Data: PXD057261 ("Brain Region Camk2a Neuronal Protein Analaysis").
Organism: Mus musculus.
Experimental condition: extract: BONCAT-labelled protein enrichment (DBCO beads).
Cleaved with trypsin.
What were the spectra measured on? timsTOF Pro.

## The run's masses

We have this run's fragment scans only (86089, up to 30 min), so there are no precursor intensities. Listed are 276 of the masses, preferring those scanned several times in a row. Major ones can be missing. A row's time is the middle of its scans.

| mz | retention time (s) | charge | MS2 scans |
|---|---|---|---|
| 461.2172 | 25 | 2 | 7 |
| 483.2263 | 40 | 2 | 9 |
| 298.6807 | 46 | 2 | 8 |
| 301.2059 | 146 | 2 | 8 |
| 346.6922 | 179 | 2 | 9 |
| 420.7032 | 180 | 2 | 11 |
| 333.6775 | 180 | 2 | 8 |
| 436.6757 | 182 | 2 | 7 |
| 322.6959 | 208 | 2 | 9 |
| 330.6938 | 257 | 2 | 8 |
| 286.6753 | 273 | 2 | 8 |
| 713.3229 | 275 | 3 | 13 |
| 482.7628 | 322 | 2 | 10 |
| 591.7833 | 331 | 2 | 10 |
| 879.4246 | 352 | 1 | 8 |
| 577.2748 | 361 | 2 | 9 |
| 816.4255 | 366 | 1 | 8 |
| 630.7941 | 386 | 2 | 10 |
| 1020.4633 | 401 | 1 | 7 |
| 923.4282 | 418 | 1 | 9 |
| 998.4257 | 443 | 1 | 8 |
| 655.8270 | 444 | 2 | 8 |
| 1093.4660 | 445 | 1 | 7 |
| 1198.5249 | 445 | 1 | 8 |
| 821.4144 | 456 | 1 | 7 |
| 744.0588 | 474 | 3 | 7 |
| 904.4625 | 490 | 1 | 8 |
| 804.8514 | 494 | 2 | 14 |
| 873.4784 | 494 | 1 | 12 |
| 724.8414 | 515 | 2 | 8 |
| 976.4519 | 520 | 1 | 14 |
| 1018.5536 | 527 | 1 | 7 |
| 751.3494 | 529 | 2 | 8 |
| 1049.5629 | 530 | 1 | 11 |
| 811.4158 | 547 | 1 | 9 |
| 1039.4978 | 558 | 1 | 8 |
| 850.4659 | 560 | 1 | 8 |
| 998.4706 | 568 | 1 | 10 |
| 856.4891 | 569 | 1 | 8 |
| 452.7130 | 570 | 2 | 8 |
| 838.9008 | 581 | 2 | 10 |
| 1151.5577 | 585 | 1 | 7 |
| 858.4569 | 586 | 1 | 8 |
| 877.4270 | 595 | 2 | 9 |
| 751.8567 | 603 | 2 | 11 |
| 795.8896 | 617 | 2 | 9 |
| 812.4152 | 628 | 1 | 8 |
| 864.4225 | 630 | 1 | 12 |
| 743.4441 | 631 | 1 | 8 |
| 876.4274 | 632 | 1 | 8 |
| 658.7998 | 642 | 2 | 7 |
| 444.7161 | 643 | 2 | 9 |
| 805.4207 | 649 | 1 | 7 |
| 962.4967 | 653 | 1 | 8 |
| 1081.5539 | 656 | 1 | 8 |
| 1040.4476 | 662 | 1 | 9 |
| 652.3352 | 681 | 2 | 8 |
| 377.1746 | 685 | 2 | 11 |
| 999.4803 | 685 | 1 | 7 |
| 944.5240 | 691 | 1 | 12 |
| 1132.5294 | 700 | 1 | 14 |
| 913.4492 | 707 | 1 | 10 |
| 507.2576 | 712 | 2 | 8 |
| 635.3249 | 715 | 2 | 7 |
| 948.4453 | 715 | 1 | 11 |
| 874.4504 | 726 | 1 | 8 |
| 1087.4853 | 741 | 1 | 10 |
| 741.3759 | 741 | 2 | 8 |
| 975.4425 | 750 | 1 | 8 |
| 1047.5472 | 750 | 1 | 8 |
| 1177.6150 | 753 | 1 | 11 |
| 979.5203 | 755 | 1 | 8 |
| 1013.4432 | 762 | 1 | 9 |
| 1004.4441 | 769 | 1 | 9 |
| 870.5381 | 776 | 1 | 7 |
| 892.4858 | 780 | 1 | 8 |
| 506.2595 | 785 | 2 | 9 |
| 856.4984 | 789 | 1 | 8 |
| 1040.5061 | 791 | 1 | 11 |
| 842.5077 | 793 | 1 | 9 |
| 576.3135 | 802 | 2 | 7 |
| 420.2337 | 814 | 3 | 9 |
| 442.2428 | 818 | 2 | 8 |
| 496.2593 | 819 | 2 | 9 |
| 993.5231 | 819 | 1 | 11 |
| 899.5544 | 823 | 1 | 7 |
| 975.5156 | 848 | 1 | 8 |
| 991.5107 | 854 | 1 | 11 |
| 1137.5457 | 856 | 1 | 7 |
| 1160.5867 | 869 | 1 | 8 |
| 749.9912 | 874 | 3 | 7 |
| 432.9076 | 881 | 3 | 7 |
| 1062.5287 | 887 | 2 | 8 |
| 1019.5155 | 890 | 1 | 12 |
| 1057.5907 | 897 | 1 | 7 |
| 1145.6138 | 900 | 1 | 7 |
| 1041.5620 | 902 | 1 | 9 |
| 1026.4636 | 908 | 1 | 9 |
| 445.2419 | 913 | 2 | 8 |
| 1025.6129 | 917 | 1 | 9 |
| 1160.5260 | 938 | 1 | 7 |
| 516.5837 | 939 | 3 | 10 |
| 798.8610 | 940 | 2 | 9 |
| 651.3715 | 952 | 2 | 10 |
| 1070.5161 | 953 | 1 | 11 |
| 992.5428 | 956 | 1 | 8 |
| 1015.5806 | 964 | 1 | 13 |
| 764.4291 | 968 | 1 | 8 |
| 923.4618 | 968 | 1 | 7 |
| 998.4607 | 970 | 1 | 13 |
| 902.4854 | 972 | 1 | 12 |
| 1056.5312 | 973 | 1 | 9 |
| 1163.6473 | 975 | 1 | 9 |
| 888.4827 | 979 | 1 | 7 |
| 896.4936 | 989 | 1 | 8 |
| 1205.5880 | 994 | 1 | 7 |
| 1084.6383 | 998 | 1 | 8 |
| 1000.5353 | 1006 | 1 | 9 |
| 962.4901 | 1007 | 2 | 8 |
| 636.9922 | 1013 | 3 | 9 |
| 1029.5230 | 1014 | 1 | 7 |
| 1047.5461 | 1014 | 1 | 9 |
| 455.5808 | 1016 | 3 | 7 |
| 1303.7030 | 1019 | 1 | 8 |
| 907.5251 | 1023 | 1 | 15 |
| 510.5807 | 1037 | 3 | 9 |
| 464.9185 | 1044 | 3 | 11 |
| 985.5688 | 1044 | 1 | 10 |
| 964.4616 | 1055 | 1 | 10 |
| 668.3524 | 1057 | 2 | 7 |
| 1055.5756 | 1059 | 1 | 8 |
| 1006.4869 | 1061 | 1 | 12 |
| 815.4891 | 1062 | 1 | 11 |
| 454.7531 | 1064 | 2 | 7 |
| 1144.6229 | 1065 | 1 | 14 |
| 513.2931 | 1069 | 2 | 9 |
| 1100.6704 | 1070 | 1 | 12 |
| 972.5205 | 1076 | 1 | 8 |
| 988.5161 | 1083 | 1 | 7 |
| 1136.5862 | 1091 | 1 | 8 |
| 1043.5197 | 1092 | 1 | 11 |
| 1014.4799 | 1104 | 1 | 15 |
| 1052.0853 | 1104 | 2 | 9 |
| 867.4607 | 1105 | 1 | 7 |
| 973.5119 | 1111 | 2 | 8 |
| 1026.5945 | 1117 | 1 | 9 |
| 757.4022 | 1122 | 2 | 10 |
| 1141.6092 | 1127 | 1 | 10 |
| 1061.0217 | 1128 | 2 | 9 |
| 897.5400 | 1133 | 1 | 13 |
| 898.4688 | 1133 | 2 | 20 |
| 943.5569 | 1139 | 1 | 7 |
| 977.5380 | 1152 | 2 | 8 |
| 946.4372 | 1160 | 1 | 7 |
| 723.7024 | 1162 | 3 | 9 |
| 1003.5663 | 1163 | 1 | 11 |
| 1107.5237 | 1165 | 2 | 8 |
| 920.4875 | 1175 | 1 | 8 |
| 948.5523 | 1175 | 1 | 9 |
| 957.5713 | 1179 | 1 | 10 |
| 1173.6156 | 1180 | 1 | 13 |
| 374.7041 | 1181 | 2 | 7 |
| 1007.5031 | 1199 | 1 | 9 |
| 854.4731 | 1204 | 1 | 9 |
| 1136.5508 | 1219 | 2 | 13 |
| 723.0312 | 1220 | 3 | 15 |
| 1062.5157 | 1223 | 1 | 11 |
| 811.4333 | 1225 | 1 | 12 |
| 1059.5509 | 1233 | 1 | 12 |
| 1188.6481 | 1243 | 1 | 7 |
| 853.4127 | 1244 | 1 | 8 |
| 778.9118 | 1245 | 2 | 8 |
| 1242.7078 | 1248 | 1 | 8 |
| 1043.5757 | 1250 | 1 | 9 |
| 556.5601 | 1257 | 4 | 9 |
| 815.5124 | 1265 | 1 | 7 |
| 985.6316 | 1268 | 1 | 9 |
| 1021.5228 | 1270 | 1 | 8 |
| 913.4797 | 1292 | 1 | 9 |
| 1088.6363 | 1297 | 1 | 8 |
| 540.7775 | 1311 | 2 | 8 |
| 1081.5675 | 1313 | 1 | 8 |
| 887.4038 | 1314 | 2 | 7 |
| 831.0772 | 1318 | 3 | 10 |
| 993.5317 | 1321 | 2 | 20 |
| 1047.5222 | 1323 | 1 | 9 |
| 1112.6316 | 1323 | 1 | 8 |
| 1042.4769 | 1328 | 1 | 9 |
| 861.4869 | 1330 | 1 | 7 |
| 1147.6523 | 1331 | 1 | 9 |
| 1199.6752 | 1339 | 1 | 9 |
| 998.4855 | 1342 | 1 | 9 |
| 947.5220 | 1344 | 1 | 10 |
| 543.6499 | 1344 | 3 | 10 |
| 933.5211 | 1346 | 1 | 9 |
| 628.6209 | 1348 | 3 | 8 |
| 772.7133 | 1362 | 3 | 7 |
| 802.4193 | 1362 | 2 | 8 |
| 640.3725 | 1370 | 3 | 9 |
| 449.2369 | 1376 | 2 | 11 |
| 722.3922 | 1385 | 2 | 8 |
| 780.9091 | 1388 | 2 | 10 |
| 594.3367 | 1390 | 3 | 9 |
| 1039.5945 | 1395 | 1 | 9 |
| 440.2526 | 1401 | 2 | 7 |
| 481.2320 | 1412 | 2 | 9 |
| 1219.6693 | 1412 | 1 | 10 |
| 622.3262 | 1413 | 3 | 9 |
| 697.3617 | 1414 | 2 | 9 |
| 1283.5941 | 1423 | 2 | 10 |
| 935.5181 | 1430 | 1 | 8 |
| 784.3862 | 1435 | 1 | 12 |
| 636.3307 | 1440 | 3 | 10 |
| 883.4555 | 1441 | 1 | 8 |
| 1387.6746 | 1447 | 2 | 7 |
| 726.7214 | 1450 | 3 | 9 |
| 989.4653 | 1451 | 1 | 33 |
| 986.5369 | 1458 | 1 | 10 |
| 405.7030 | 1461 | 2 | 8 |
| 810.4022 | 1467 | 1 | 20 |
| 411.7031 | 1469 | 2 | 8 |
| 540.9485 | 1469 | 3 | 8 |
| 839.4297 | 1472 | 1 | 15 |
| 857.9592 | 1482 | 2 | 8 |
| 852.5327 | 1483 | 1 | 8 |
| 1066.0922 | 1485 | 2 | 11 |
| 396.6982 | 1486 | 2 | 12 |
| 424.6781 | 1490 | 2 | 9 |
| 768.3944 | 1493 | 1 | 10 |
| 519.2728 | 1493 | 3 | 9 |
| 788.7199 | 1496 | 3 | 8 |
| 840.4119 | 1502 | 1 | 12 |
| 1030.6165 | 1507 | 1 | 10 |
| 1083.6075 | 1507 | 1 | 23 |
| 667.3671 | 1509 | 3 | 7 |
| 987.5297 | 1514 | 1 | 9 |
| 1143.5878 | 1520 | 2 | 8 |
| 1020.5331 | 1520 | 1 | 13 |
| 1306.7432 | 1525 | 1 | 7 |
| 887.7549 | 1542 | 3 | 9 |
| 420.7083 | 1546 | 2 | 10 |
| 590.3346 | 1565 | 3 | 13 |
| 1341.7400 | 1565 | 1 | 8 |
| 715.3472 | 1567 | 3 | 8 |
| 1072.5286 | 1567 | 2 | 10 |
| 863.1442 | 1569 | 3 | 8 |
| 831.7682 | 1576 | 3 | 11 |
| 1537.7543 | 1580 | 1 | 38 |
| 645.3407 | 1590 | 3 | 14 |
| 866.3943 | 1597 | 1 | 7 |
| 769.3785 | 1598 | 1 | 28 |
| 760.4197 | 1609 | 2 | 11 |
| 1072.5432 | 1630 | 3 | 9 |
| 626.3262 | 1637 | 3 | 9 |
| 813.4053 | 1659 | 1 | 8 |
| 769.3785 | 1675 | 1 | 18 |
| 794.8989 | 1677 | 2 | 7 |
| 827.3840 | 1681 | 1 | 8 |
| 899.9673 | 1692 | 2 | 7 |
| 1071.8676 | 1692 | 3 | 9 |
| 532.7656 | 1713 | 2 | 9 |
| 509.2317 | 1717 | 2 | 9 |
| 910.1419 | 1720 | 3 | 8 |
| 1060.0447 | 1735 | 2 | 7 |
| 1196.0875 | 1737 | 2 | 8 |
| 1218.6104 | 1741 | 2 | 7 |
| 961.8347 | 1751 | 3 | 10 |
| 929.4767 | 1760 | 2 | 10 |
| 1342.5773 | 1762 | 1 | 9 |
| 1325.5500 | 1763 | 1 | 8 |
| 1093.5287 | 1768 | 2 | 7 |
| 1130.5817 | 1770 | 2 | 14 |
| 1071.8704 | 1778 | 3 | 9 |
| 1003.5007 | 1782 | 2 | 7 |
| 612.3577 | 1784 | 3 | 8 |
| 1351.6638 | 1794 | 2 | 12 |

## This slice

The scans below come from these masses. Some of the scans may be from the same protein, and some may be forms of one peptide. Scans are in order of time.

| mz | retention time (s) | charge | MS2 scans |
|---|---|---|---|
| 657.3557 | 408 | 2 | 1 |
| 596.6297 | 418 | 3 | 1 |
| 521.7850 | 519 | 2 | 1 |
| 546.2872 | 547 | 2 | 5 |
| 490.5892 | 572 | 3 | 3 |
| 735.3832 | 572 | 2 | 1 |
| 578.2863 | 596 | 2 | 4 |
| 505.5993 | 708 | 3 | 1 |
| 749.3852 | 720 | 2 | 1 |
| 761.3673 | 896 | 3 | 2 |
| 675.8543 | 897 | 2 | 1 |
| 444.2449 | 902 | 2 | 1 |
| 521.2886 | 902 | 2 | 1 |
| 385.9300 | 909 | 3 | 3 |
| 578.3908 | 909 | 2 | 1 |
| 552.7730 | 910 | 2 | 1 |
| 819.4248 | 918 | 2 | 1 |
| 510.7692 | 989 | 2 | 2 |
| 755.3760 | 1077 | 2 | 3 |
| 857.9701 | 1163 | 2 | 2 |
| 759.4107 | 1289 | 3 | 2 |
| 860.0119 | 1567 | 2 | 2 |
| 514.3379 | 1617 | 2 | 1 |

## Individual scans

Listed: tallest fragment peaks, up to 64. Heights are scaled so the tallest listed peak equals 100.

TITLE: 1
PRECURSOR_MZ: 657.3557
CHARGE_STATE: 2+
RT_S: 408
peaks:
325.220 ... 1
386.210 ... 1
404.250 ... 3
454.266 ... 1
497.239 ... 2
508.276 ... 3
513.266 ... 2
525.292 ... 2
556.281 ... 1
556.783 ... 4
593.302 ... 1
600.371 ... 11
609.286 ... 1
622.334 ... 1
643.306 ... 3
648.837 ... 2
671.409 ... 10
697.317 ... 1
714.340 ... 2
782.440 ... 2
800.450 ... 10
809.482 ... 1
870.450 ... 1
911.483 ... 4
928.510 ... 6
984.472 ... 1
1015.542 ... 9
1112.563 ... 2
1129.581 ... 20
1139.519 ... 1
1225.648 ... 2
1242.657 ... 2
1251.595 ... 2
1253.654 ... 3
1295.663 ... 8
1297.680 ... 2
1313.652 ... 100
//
Leading candidate: AINSQEAPVKEK
Match confidence: 0.99
Source protein: Huntingtin-interacting protein 1-related protein (Hip1r, Q9JKY5)
Labelled peaks: {"y3": 404.25, "y5": 600.37, "y6": 671.41, "y7": 800.45, "y8": 928.51, "y9": 1015.54, "y9++": 508.28, "y10": 1129.58, "y11": 1242.66, "b6": 643.31, "b7": 714.34, "y7-H2O": 782.44, "y8-NH3": 911.48, "y10-NH3": 1112.56, "y10-NH3++": 556.78, "y11-NH3": 1225.65, "b5-NH3": 497.24, "b7-NH3": 697.32, "precursor-NH3++": 648.84, "int(PVKE)": 454.27}

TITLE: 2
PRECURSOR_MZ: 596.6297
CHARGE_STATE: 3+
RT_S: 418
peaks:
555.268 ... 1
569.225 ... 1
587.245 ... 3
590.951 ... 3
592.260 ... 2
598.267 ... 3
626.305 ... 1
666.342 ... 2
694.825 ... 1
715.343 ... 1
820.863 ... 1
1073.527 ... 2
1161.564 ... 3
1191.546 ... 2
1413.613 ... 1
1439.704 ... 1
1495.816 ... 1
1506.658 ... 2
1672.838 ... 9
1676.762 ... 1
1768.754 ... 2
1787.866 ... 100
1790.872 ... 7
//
Leading candidate: DKRPEGYNLKEED[-18.0106]GR
Match confidence: 0.20
Not ruled out: DKRPEGYNLKEE[-18.0106]DGR, 0.10; DKRPEGYNLKE[-18.0106]EDGR, 0.10
Source protein: Serine/threonine-protein phosphatase 2A 55 kDa regulatory subunit B alpha isoform (Ppp2r2a, Q6P1F6), if the peptide is right
Labelled peaks for the leading candidate: {"y5": 587.25, "y6": 715.34, "y12++": 694.83, "y14": 1672.84, "b9": 1073.53, "y5-H2O": 569.23, "precursor-NH3+++": 590.95, "precursor": 1787.87}

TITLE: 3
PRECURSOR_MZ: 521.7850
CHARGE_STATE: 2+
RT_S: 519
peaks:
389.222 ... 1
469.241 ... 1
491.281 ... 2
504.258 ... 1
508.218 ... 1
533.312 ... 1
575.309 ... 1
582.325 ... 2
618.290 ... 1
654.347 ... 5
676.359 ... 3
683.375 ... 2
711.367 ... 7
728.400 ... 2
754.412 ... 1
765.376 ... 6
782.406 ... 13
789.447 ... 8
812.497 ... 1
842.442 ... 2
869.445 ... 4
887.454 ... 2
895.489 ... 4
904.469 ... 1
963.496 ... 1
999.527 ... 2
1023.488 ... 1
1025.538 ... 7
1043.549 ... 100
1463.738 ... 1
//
Leading candidate: unknown

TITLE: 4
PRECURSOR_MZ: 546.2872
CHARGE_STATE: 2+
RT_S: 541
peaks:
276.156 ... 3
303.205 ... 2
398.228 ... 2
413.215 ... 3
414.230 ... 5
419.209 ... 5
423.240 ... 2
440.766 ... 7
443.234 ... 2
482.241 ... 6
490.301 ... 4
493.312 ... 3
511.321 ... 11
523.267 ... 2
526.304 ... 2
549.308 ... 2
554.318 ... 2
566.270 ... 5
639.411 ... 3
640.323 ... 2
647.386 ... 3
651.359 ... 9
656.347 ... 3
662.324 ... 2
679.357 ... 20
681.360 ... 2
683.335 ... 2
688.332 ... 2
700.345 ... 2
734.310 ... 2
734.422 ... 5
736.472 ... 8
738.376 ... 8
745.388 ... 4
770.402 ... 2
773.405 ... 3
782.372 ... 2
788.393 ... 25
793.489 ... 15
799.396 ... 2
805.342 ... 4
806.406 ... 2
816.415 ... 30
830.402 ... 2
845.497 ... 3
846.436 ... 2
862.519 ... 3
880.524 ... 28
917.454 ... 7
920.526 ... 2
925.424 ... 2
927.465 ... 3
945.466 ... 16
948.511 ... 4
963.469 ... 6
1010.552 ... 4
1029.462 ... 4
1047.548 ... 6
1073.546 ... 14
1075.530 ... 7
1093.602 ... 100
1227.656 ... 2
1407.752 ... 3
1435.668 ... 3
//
Leading candidate: FDRFLHEK
Match confidence: 0.98
Source protein: Receptor expression-enhancing protein (Reep5, G3X8R0)
Labelled peaks: {"y2": 276.16, "y3": 413.22, "y4": 526.30, "b3": 419.21, "b4": 566.27, "b5": 679.36, "b6": 816.42, "b7": 945.47, "y5-NH3": 656.35, "b5-NH3": 662.32, "b6-NH3": 799.40, "b7-H2O": 927.47, "a5": 651.36, "int(RFLH)": 554.32}

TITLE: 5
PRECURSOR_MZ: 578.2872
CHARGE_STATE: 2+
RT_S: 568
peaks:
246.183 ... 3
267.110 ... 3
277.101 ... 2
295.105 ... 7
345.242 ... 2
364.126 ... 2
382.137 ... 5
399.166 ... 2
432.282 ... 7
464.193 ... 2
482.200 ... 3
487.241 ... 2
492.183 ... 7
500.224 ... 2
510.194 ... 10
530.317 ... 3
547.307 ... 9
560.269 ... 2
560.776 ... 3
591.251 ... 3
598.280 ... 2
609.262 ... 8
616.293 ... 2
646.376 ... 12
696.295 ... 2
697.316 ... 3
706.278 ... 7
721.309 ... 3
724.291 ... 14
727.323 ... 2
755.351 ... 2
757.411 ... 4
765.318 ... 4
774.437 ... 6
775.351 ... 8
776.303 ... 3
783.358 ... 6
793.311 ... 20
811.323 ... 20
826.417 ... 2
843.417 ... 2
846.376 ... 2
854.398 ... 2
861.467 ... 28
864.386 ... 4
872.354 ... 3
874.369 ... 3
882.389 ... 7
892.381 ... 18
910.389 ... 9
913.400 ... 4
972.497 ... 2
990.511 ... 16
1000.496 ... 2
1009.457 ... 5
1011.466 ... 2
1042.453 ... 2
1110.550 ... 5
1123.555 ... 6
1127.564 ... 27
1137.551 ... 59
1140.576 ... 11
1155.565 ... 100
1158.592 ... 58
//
Leading candidate: [+27.9949]-HESQVDSVVK
Match confidence: 0.90
Source protein: Receptor expression-enhancing protein (Reep5, G3X8R0)
Labelled peaks: {"y2": 246.18, "y4": 432.28, "y5": 547.31, "y6": 646.38, "y7": 774.44, "y8": 861.47, "y9": 990.51, "b2": 295.11, "b3": 382.14, "b4": 510.19, "b5": 609.26, "b6": 724.29, "b7": 811.32, "b8": 910.39, "b9": 1009.46, "y7-NH3": 757.41, "y9-H2O": 972.50, "y9-NH3++": 487.24, "b3-H2O": 364.13, "b4-H2O": 492.18, "b5-H2O": 591.25, "b6-H2O": 706.28, "b7-H2O": 793.31, "b8-H2O": 892.38, "a2": 267.11, "a4": 482.20, "a6": 696.30, "precursor": 1155.57}

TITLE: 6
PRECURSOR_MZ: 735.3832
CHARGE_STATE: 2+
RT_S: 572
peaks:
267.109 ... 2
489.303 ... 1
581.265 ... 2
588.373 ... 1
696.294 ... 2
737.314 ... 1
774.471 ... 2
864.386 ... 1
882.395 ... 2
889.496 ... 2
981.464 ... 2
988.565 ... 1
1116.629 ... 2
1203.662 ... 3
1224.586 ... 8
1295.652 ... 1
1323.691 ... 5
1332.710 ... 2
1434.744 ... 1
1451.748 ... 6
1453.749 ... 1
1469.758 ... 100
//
Leading candidate: HESQVDSVVKDVK
Match confidence: 0.99
Source protein: Receptor expression-enhancing protein (Reep5, G3X8R0)
Labelled peaks: {"y4": 489.30, "y5": 588.37, "y7": 774.47, "y8": 889.50, "y9": 988.57, "y10": 1116.63, "y11": 1203.66, "y12": 1332.71, "b2": 267.11, "b5": 581.27, "b6": 696.29, "b8": 882.40, "b9": 981.46, "b11": 1224.59, "b8-H2O": 864.39, "precursor": 1469.76}

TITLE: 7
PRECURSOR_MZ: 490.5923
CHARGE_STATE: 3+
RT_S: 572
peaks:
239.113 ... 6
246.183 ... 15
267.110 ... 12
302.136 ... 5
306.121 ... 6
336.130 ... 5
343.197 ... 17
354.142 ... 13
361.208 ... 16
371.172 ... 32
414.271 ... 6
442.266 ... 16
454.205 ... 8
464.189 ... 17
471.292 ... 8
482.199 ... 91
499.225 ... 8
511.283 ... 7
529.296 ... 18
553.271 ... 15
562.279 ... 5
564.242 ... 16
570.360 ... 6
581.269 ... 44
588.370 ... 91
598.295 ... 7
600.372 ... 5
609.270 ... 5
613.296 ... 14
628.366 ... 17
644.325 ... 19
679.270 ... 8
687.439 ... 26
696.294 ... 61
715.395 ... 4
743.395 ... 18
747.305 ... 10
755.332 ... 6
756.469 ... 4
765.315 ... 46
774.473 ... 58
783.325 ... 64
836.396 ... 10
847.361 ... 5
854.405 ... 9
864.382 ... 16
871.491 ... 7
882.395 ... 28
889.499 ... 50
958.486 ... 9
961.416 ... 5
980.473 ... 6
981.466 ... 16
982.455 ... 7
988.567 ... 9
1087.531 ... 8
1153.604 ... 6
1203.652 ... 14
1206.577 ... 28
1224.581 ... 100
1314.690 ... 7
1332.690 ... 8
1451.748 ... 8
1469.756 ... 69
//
Same neutral mass as scan 6, at another charge and at about the same time. Shared peaks include scan 6's b9, b11, y5, y7, y8, y9, y11 and y12.
Leading candidate: HESQVDSVVKDVK
Match confidence: 0.99
Source protein: Receptor expression-enhancing protein (Reep5, G3X8R0)
Labelled peaks: {"y2": 246.18, "y3": 361.21, "y5": 588.37, "y6": 687.44, "y7": 774.47, "y8": 889.50, "y9": 988.57, "y11": 1203.65, "y12": 1332.69, "b2": 267.11, "b3": 354.14, "b4": 482.20, "b5": 581.27, "b6": 696.29, "b7": 783.33, "b8": 882.40, "b9": 981.47, "b11": 1224.58, "y3-H2O": 343.20, "y4-H2O": 471.29, "y5-H2O": 570.36, "y7-H2O": 756.47, "y8-H2O": 871.49, "y12-H2O": 1314.69, "b3-H2O": 336.13, "b4-H2O": 464.19, "b5-NH3": 564.24, "b6-NH3": 679.27, "b7-H2O": 765.32, "b8-H2O": 864.38, "b11-H2O": 1206.58, "a2": 239.11, "a4": 454.21, "a5": 553.27, "a7": 755.33, "a8": 854.41, "precursor": 1469.76, "int(VDS)": 302.14, "int(SVVK)": 414.27, "int(VVKD)": 442.27}

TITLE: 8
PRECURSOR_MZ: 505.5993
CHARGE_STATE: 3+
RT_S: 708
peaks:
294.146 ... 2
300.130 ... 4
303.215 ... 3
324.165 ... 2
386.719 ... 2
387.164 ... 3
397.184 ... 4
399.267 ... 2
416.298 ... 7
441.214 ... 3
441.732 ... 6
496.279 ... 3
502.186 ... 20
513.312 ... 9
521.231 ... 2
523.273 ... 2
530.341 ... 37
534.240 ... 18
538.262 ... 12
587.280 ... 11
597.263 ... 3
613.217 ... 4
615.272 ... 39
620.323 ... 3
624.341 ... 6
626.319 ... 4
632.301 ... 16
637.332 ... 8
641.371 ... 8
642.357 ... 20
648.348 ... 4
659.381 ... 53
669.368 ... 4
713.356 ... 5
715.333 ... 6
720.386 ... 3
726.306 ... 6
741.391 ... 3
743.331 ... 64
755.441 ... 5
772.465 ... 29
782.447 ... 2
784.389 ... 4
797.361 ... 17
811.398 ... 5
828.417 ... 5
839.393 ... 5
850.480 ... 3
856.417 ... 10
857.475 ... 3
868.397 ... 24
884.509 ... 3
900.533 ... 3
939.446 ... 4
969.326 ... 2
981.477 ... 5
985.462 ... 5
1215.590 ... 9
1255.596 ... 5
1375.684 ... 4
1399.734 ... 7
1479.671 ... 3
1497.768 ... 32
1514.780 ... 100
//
Leading candidate: DDRDLQIENLKR
Match confidence: 0.99
Source protein: Huntingtin-interacting protein 1-related protein (Hip1r, Q9JKY5)
Labelled peaks: {"y2": 303.22, "y3": 416.30, "y4": 530.34, "y5": 659.38, "y6": 772.47, "y7": 900.53, "b3": 387.16, "b4": 502.19, "b5": 615.27, "b6": 743.33, "b7": 856.42, "b8": 985.46, "y3-NH3": 399.27, "y4-NH3": 513.31, "y5-H2O": 641.37, "y5-NH3": 642.36, "y6-NH3": 755.44, "b5-H2O": 597.26, "b6-NH3": 726.31, "b7-NH3": 839.39, "a5": 587.28, "a6": 715.33, "a7": 828.42}

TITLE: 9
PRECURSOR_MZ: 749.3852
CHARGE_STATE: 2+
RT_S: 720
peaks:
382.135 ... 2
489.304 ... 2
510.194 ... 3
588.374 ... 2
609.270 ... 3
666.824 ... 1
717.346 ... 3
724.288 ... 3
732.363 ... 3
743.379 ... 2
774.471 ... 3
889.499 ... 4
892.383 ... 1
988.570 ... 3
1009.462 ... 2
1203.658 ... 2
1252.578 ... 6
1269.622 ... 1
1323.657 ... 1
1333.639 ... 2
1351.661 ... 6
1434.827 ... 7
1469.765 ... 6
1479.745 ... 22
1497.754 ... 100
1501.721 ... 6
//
Against scan 7, this peptide measures about 28.00 Da heavier. Shared peaks include that scan's y5, y7, y8, y9 and y11. Shifted by that mass: that scan's b3 to 382.14, b4 to 510.19, b5 to 609.27, b6 to 724.29, b9 to 1009.46.
Leading candidate: [+27.9949]-HESQVDSVVKDVK
Match confidence: 0.85
Source protein: Receptor expression-enhancing protein (Reep5, G3X8R0)
Labelled peaks: {"y4": 489.30, "y5": 588.37, "y7": 774.47, "y8": 889.50, "y9": 988.57, "y11": 1203.66, "b3": 382.14, "b4": 510.19, "b5": 609.27, "b6": 724.29, "b9": 1009.46, "b11": 1252.58, "b12": 1351.66, "b8-H2O": 892.38, "b12-H2O": 1333.64, "a12": 1323.66, "precursor": 1497.75}

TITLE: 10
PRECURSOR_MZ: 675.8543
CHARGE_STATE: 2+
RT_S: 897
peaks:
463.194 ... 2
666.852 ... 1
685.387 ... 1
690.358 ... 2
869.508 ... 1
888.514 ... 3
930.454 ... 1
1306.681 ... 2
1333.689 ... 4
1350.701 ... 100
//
Leading candidate: [+27.9949]-YRDPTTVTTLR
Match confidence: 0.25
Source protein: Serine/threonine-protein phosphatase 2A 55 kDa regulatory subunit B alpha isoform (Ppp2r2a, Q6P1F6), if the peptide is right
Labelled peaks: {"y8": 888.51, "b3": 463.19, "precursor-H2O++": 666.85, "precursor": 1350.70}

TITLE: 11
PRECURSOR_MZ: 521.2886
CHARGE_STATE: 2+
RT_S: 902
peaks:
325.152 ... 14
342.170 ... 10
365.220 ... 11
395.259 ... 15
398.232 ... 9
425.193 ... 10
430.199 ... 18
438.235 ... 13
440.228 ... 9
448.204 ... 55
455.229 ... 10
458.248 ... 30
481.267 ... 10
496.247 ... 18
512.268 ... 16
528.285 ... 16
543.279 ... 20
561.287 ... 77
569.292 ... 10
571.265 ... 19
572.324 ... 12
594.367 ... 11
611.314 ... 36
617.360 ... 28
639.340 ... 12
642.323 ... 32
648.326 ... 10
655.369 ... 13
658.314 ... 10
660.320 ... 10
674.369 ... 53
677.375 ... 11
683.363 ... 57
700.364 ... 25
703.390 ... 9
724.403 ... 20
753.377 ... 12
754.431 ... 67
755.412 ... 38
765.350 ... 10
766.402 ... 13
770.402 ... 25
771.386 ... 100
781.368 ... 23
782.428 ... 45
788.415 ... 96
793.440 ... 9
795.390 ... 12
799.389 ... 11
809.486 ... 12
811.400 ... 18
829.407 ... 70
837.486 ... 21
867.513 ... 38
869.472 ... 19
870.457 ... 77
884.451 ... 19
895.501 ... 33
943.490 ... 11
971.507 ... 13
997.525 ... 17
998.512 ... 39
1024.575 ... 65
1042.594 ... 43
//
Leading candidate: AT[-18.0106]VNLLGDEK
Match confidence: 0.80
Source protein: Receptor expression-enhancing protein (Reep5, G3X8R0), if the peptide is right
Labelled peaks: {"y4": 448.20, "y5": 561.29, "y6": 674.37, "y7": 788.42, "b6": 594.37, "b8": 766.40, "y4-H2O": 430.20, "y5-H2O": 543.28, "y7-H2O": 770.40, "y7-NH3": 771.39, "y8-H2O": 869.47, "y8-NH3": 870.46, "precursor-H2O++": 512.27}

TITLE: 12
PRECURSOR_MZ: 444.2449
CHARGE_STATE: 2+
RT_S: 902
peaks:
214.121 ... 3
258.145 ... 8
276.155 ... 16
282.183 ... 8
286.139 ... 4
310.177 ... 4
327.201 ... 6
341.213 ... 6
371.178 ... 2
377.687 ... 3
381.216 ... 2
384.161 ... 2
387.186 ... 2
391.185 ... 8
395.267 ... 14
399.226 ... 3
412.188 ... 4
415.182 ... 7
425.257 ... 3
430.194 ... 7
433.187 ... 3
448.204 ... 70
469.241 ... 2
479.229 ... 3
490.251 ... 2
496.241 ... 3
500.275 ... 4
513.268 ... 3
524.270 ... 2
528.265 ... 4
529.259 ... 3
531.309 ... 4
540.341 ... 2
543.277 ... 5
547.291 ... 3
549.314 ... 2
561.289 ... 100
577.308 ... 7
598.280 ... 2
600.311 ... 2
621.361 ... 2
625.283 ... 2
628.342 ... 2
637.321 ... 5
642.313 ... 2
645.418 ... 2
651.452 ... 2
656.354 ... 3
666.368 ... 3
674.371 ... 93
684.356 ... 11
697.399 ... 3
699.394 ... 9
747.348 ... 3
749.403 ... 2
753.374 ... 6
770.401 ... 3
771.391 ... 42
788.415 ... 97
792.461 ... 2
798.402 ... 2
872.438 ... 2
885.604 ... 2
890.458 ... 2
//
Leading candidate: VNLLGDEK
Match confidence: 0.99
Source protein: Receptor expression-enhancing protein (Reep5, G3X8R0)
Labelled peaks: {"y2": 276.16, "y3": 391.19, "y4": 448.20, "y5": 561.29, "y6": 674.37, "y7": 788.42, "b2": 214.12, "b3": 327.20, "y2-H2O": 258.15, "y4-H2O": 430.19, "y5-H2O": 543.28, "y6-H2O": 656.35, "y7-H2O": 770.40, "y7-NH3": 771.39, "b3-NH3": 310.18, "int(LGD)": 286.14, "int(LLGD)": 399.23, "int(LGDE)": 415.18}

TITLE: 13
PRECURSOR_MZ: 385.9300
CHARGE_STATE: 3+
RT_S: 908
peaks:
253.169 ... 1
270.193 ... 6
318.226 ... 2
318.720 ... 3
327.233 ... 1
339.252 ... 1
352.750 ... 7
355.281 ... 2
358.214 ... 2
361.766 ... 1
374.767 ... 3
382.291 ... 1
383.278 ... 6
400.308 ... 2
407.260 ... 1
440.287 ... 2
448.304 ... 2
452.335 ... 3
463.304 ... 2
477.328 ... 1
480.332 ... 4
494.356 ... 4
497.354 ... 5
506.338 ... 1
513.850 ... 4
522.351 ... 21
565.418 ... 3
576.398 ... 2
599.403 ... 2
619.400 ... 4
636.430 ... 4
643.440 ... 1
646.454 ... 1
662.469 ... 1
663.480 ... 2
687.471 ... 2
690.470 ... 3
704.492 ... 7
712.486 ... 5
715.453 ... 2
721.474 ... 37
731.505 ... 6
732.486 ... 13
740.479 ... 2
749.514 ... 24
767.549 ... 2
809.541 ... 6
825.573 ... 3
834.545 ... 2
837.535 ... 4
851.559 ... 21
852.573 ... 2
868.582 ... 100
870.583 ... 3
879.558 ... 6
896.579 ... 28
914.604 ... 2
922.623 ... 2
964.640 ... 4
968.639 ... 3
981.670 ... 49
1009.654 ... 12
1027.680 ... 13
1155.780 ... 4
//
Leading candidate: RIIRPIFLK
Match confidence: 0.99
Source protein: Receptor expression-enhancing protein (Reep5, G3X8R0)
Labelled peaks: {"y3": 407.26, "b2": 270.19, "b3": 383.28, "b5": 636.43, "b5++": 318.72, "b6": 749.51, "b7": 896.58, "b8": 1009.65, "b2-NH3": 253.17, "b4-NH3": 522.35, "b5-NH3": 619.40, "b6-H2O": 731.51, "b6-NH3": 732.49, "b7-NH3": 879.56, "b7-NH3++": 440.29, "a3": 355.28, "a7": 868.58, "a8": 981.67, "int(PIF)": 358.21, "int(IIRP)": 480.33}

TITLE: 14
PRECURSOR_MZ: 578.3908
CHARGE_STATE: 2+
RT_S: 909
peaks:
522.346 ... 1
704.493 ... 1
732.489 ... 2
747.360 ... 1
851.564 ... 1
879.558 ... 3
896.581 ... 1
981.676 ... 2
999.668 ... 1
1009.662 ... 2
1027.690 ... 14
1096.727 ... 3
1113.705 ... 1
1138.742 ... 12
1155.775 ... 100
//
Leading candidate: RIIRPIFLK
Match confidence: 0.90
Source protein: Receptor expression-enhancing protein (Reep5, G3X8R0)
Labelled peaks: {"y8": 999.67, "b7": 896.58, "b8": 1009.66, "b4-NH3": 522.35, "b6-NH3": 732.49, "b7-NH3": 879.56, "a8": 981.68, "precursor": 1155.78}

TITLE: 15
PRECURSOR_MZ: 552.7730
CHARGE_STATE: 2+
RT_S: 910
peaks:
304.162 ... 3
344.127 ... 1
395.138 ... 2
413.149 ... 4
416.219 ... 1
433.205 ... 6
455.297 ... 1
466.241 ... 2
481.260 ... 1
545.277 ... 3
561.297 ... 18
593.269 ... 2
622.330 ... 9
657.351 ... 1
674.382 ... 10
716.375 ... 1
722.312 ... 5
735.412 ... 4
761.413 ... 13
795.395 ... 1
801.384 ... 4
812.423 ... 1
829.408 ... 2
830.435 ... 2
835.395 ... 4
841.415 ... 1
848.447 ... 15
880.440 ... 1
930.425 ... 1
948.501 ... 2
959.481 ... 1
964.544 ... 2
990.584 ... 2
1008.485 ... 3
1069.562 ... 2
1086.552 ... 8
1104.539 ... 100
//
Leading candidate: C[+39.9949]LSSLKEER
Match confidence: 0.75
Source protein: 6-phosphogluconate dehydrogenase, decarboxylating (Pgd, Q9DCD0), if the peptide is right
Labelled peaks: {"y2": 304.16, "y3": 433.21, "y4": 561.30, "y5": 674.38, "y6": 761.41, "y7": 848.45, "b3": 344.13, "b7": 801.38, "b8": 930.43, "y5-NH3": 657.35, "y7-H2O": 830.44, "y7-NH3++": 416.22, "b4-H2O": 413.15, "precursor": 1104.54}

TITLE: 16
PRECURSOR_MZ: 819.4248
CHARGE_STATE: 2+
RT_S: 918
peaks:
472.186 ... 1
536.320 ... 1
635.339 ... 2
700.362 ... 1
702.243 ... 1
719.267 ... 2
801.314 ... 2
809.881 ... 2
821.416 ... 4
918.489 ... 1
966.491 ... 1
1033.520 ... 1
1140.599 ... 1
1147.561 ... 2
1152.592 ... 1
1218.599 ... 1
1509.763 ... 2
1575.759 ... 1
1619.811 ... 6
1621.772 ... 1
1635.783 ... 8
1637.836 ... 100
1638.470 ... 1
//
Leading candidate: KDEISVDSLDFNKK
Match confidence: 0.90
Source protein: Serine/threonine-protein phosphatase 2A 55 kDa regulatory subunit B alpha isoform (Ppp2r2a, Q6P1F6) (or a close relative)
Labelled peaks: {"y4": 536.32, "y8": 966.49, "y10": 1152.59, "y13": 1509.76, "precursor": 1637.84}
Probable co-eluting peptide: MDATANDVPSPYEVK, 2+, precursor 818.88. Ions: y5 635.34, b7 719.27, y8 918.49, y9 1033.52, y10 1147.56, y11 1218.60

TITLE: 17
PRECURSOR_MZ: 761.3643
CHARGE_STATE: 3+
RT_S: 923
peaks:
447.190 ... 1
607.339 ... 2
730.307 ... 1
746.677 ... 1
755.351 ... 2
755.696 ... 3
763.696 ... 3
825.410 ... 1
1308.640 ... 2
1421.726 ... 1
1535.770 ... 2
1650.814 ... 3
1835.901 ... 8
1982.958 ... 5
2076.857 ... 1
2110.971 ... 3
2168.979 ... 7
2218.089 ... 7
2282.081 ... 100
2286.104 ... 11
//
Leading candidate: LGEM[+15.9949]WNNLSDNEKQPYVTK
Match confidence: 0.90
Source protein: High mobility group protein B3 (Hmgb3, O54879)
Labelled peaks: {"y5": 607.34, "y11": 1308.64, "y12": 1421.73, "y13": 1535.77, "y14++": 825.41, "y15": 1835.90, "y18": 2168.98, "b4": 447.19, "precursor": 2282.08}

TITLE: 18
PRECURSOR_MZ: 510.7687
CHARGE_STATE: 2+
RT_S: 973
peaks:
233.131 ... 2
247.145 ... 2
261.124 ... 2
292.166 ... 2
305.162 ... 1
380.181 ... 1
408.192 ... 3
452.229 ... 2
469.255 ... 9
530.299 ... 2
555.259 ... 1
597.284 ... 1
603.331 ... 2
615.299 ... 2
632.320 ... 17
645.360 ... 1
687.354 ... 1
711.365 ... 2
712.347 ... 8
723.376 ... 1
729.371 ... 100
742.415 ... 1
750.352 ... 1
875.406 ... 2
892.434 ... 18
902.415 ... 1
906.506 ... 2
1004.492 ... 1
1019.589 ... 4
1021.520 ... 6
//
Leading candidate: KYPYFFR
Match confidence: 0.99
Source protein: Gamma-aminobutyric acid type B receptor subunit 2 (Gabbr2, Q80T41)
Labelled peaks: {"y3": 469.26, "y4": 632.32, "y5": 729.37, "y6": 892.43, "b2": 292.17, "y2-NH3": 305.16, "y3-NH3": 452.23, "y5-NH3": 712.35, "y6-NH3": 875.41, "int(YP)": 261.12, "int(PYF)": 408.19, "int(PYFF)": 555.26}

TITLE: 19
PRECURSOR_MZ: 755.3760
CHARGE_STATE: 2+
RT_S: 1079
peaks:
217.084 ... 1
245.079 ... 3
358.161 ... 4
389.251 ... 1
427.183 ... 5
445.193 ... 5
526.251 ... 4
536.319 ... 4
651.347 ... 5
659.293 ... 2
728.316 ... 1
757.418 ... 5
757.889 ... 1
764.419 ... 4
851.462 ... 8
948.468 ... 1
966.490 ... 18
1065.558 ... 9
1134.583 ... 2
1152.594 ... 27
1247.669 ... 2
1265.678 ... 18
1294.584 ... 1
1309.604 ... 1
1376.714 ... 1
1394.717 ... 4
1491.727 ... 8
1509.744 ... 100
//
Compared with scan 16, the neutral mass is about 128.10 Da lighter. Recurring here: scan 16's y4, y8 and y10.
Leading candidate: DEISVDSLDFNKK
Match confidence: 0.99
Source protein: Serine/threonine-protein phosphatase 2A 55 kDa regulatory subunit B alpha isoform (Ppp2r2a, Q6P1F6) (or a close relative)
Labelled peaks: {"y3": 389.25, "y4": 536.32, "y5": 651.35, "y7": 851.46, "y8": 966.49, "y9": 1065.56, "y10": 1152.59, "y11": 1265.68, "y12": 1394.72, "b2": 245.08, "b3": 358.16, "b4": 445.19, "b6": 659.29, "y10-H2O": 1134.58, "y11-H2O": 1247.67, "y12-H2O": 1376.71, "b4-H2O": 427.18, "b5-H2O": 526.25, "b7-H2O": 728.32, "a2": 217.08, "precursor": 1509.74}

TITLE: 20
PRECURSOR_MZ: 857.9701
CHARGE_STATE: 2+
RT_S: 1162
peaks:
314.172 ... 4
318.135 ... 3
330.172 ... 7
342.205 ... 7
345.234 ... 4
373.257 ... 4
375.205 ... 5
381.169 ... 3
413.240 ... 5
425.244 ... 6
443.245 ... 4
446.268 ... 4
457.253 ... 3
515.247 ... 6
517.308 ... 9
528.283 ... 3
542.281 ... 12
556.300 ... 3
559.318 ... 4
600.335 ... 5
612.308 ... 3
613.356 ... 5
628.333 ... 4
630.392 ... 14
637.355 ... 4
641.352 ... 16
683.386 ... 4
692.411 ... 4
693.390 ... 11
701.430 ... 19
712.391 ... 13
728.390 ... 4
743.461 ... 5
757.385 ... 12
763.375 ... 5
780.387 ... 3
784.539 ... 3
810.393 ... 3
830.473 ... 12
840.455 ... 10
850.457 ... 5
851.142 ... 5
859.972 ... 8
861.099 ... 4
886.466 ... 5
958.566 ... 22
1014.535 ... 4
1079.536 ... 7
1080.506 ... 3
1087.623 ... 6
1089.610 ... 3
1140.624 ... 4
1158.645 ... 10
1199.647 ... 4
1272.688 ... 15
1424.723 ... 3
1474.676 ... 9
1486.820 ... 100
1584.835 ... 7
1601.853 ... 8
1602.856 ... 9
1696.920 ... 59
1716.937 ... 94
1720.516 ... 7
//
Leading candidate: LDTLNAEKEALSGVVR
Match confidence: 0.99
Source protein: Huntingtin-interacting protein 1-related protein (Hip1r, Q9JKY5)
Labelled peaks: {"y3": 373.26, "y5": 517.31, "y6": 630.39, "y7": 701.43, "y8": 830.47, "y9": 958.57, "y11": 1158.65, "y12": 1272.69, "y13++": 693.39, "y14": 1486.82, "y15": 1601.85, "b4": 443.25, "b6": 628.33, "y15-NH3": 1584.84, "b4-H2O": 425.24, "b14-NH3": 1424.72, "a6": 600.34, "int(EAL)": 314.17, "y15 13C": 1602.86}

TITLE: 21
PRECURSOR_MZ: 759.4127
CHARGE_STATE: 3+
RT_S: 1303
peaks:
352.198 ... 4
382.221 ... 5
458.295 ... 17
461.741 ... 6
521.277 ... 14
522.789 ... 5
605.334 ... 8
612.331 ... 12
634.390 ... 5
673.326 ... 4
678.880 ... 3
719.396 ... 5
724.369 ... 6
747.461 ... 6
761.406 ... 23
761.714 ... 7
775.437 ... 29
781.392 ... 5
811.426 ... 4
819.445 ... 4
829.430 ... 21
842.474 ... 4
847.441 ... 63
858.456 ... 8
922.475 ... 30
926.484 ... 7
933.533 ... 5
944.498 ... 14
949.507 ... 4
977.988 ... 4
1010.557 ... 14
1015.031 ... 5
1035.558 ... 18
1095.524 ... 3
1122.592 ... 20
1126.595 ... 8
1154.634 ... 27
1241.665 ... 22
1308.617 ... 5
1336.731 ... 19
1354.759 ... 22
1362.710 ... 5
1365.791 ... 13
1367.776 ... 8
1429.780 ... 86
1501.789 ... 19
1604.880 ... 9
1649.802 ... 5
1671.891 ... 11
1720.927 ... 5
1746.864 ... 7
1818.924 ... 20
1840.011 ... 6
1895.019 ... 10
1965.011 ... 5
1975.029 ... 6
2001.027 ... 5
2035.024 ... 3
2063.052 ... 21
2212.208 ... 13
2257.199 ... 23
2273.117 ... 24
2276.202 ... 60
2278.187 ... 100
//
Leading candidate: GAPRPPPSSPPLSIM[+15.9949]GLM[+15.9949]PLTK
Match confidence: 0.99
Source protein: Gamma-aminobutyric acid type B receptor subunit 2 (Gabbr2, Q80T41)
Labelled peaks: {"y4": 458.30, "y5": 605.33, "y7": 775.44, "y8": 922.48, "y8++": 461.74, "y9": 1035.56, "y10": 1122.59, "y13": 1429.78, "y18": 1895.02, "b4": 382.22, "b9": 847.44, "b10": 944.50, "b11++": 521.28, "b12": 1154.63, "b13": 1241.67, "b14": 1354.76, "b15": 1501.79, "b17": 1671.89, "b18": 1818.92, "b20++": 1015.03, "y13-CH4SO": 1365.79, "b9-H2O": 829.43, "b10-H2O": 926.48, "b13-H2O++": 612.33, "b14-H2O": 1336.73, "a9": 819.45}

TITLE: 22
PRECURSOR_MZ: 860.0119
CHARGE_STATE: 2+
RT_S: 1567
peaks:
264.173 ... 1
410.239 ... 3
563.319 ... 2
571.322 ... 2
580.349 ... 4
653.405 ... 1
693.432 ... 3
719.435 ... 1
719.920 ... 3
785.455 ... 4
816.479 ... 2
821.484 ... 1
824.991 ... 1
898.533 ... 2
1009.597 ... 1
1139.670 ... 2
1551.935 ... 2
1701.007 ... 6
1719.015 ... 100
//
Leading candidate: APLQGILQLGQDLKPK
Match confidence: 0.90
Source protein: Huntingtin-interacting protein 1-related protein (Hip1r, Q9JKY5)
Labelled peaks: {"y7": 785.46, "y8": 898.53, "y10": 1139.67, "y13++": 719.44, "b4": 410.24, "b6": 580.35, "b7": 693.43, "b8": 821.48, "b3-H2O": 264.17, "b6-NH3": 563.32, "precursor": 1719.02}

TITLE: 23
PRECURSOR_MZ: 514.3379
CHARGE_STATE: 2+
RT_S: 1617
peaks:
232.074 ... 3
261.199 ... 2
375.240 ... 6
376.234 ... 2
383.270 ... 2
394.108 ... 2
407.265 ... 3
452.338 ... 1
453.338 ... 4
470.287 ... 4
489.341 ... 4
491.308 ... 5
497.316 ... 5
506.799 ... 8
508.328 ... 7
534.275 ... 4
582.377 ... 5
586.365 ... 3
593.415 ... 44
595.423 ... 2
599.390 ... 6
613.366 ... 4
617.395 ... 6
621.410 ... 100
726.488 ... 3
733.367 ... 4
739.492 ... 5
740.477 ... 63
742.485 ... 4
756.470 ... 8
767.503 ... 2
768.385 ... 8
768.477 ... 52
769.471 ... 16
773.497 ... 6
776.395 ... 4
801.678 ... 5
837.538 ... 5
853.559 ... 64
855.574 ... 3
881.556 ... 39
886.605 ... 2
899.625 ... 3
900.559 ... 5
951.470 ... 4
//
Against scan 13, the neutral mass is about 128.11 Da lighter. Recurring here: scan 13's y3. Shifted by that mass: that scan's b5 to 508.33 (b4 here), b6 to 621.41 (b5 here), b7 to 768.48 (b6 here), b8 to 881.56 (b7 here).
Leading candidate: [+27.9949]-IIRPIFLK
Match confidence: 0.80
Source protein: Receptor expression-enhancing protein (Reep5, G3X8R0), if the peptide is right
Labelled peaks: {"y3": 407.27, "y5": 617.40, "y6": 773.50, "y7": 886.61, "b4": 508.33, "b5": 621.41, "b6": 768.48, "b7": 881.56, "y6-NH3": 756.47, "b6-NH3++": 376.23, "a3": 383.27, "a5": 593.42, "a6": 740.48}

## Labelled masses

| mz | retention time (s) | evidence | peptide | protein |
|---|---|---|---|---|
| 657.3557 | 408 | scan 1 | AINSQEAPVKEK | Hip1r |
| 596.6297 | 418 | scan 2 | DKRPEGYNLKEED[-18.0106]GR (only a guess) | Ppp2r2a, if the peptide is right |
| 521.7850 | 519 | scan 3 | not assigned | - |
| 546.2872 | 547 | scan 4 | FDRFLHEK | Reep5 |
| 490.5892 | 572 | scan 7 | HESQVDSVVKDVK | Reep5 |
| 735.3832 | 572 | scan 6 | HESQVDSVVKDVK | Reep5 |
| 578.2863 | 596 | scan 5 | [+27.9949]-HESQVDSVVK | Reep5 |
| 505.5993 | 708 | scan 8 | DDRDLQIENLKR | Hip1r |
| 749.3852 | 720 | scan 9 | [+27.9949]-HESQVDSVVKDVK | Reep5 |
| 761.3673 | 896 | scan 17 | LGEM[+15.9949]WNNLSDNEKQPYVTK | Hmgb3 |
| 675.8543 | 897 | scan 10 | [+27.9949]-YRDPTTVTTLR (only a guess) | Ppp2r2a, if the peptide is right |
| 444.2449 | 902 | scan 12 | VNLLGDEK | Reep5 |
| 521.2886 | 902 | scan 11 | AT[-18.0106]VNLLGDEK (uncertain) | Reep5, if the peptide is right |
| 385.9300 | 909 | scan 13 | RIIRPIFLK | Reep5 |
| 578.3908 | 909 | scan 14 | RIIRPIFLK | Reep5 |
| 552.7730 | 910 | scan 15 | C[+39.9949]LSSLKEER (uncertain) | Pgd, if the peptide is right |
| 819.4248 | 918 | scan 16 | KDEISVDSLDFNKK | Ppp2r2a (or a close relative) |
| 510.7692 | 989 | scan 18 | KYPYFFR | Gabbr2 |
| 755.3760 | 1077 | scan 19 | DEISVDSLDFNKK | Ppp2r2a (or a close relative) |
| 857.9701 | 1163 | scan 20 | LDTLNAEKEALSGVVR | Hip1r |
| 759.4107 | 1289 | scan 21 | GAPRPPPSSPPLSIM[+15.9949]GLM[+15.9949]PLTK | Gabbr2 |
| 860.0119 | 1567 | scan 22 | APLQGILQLGQDLKPK | Hip1r |
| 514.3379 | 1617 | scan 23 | [+27.9949]-IIRPIFLK (uncertain) | Reep5, if the peptide is right |

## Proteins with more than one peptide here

- Scans 1, 8, 20 and 22: 4 peptides of Huntingtin-interacting protein 1-related protein (Hip1r, Q9JKY5). These scans cover residues 38-49, 350-361, 549-564 and 755-770 of its 1068 residues.
- Scans 4, 5, 6, 7, 9, 12, 13 and 14: 5 peptides of Receptor expression-enhancing protein (Reep5, G3X8R0). These scans cover residues 9-16, 139-160 and 179-186 of its 189 residues. Scans 11 and 23 may belong here too.
- Scans 16 and 19: 2 peptides of Serine/threonine-protein phosphatase 2A 55 kDa regulatory subunit B alpha isoform (Ppp2r2a, Q6P1F6). These scans cover residues 405-418 of its 447 residues. Each could also come from a close relative. Scans 2 and 10 may belong here too.
- Scans 18 and 21: 2 peptides of Gamma-aminobutyric acid type B receptor subunit 2 (Gabbr2, Q80T41). These scans cover residues 44-65 and 167-173 of its 940 residues.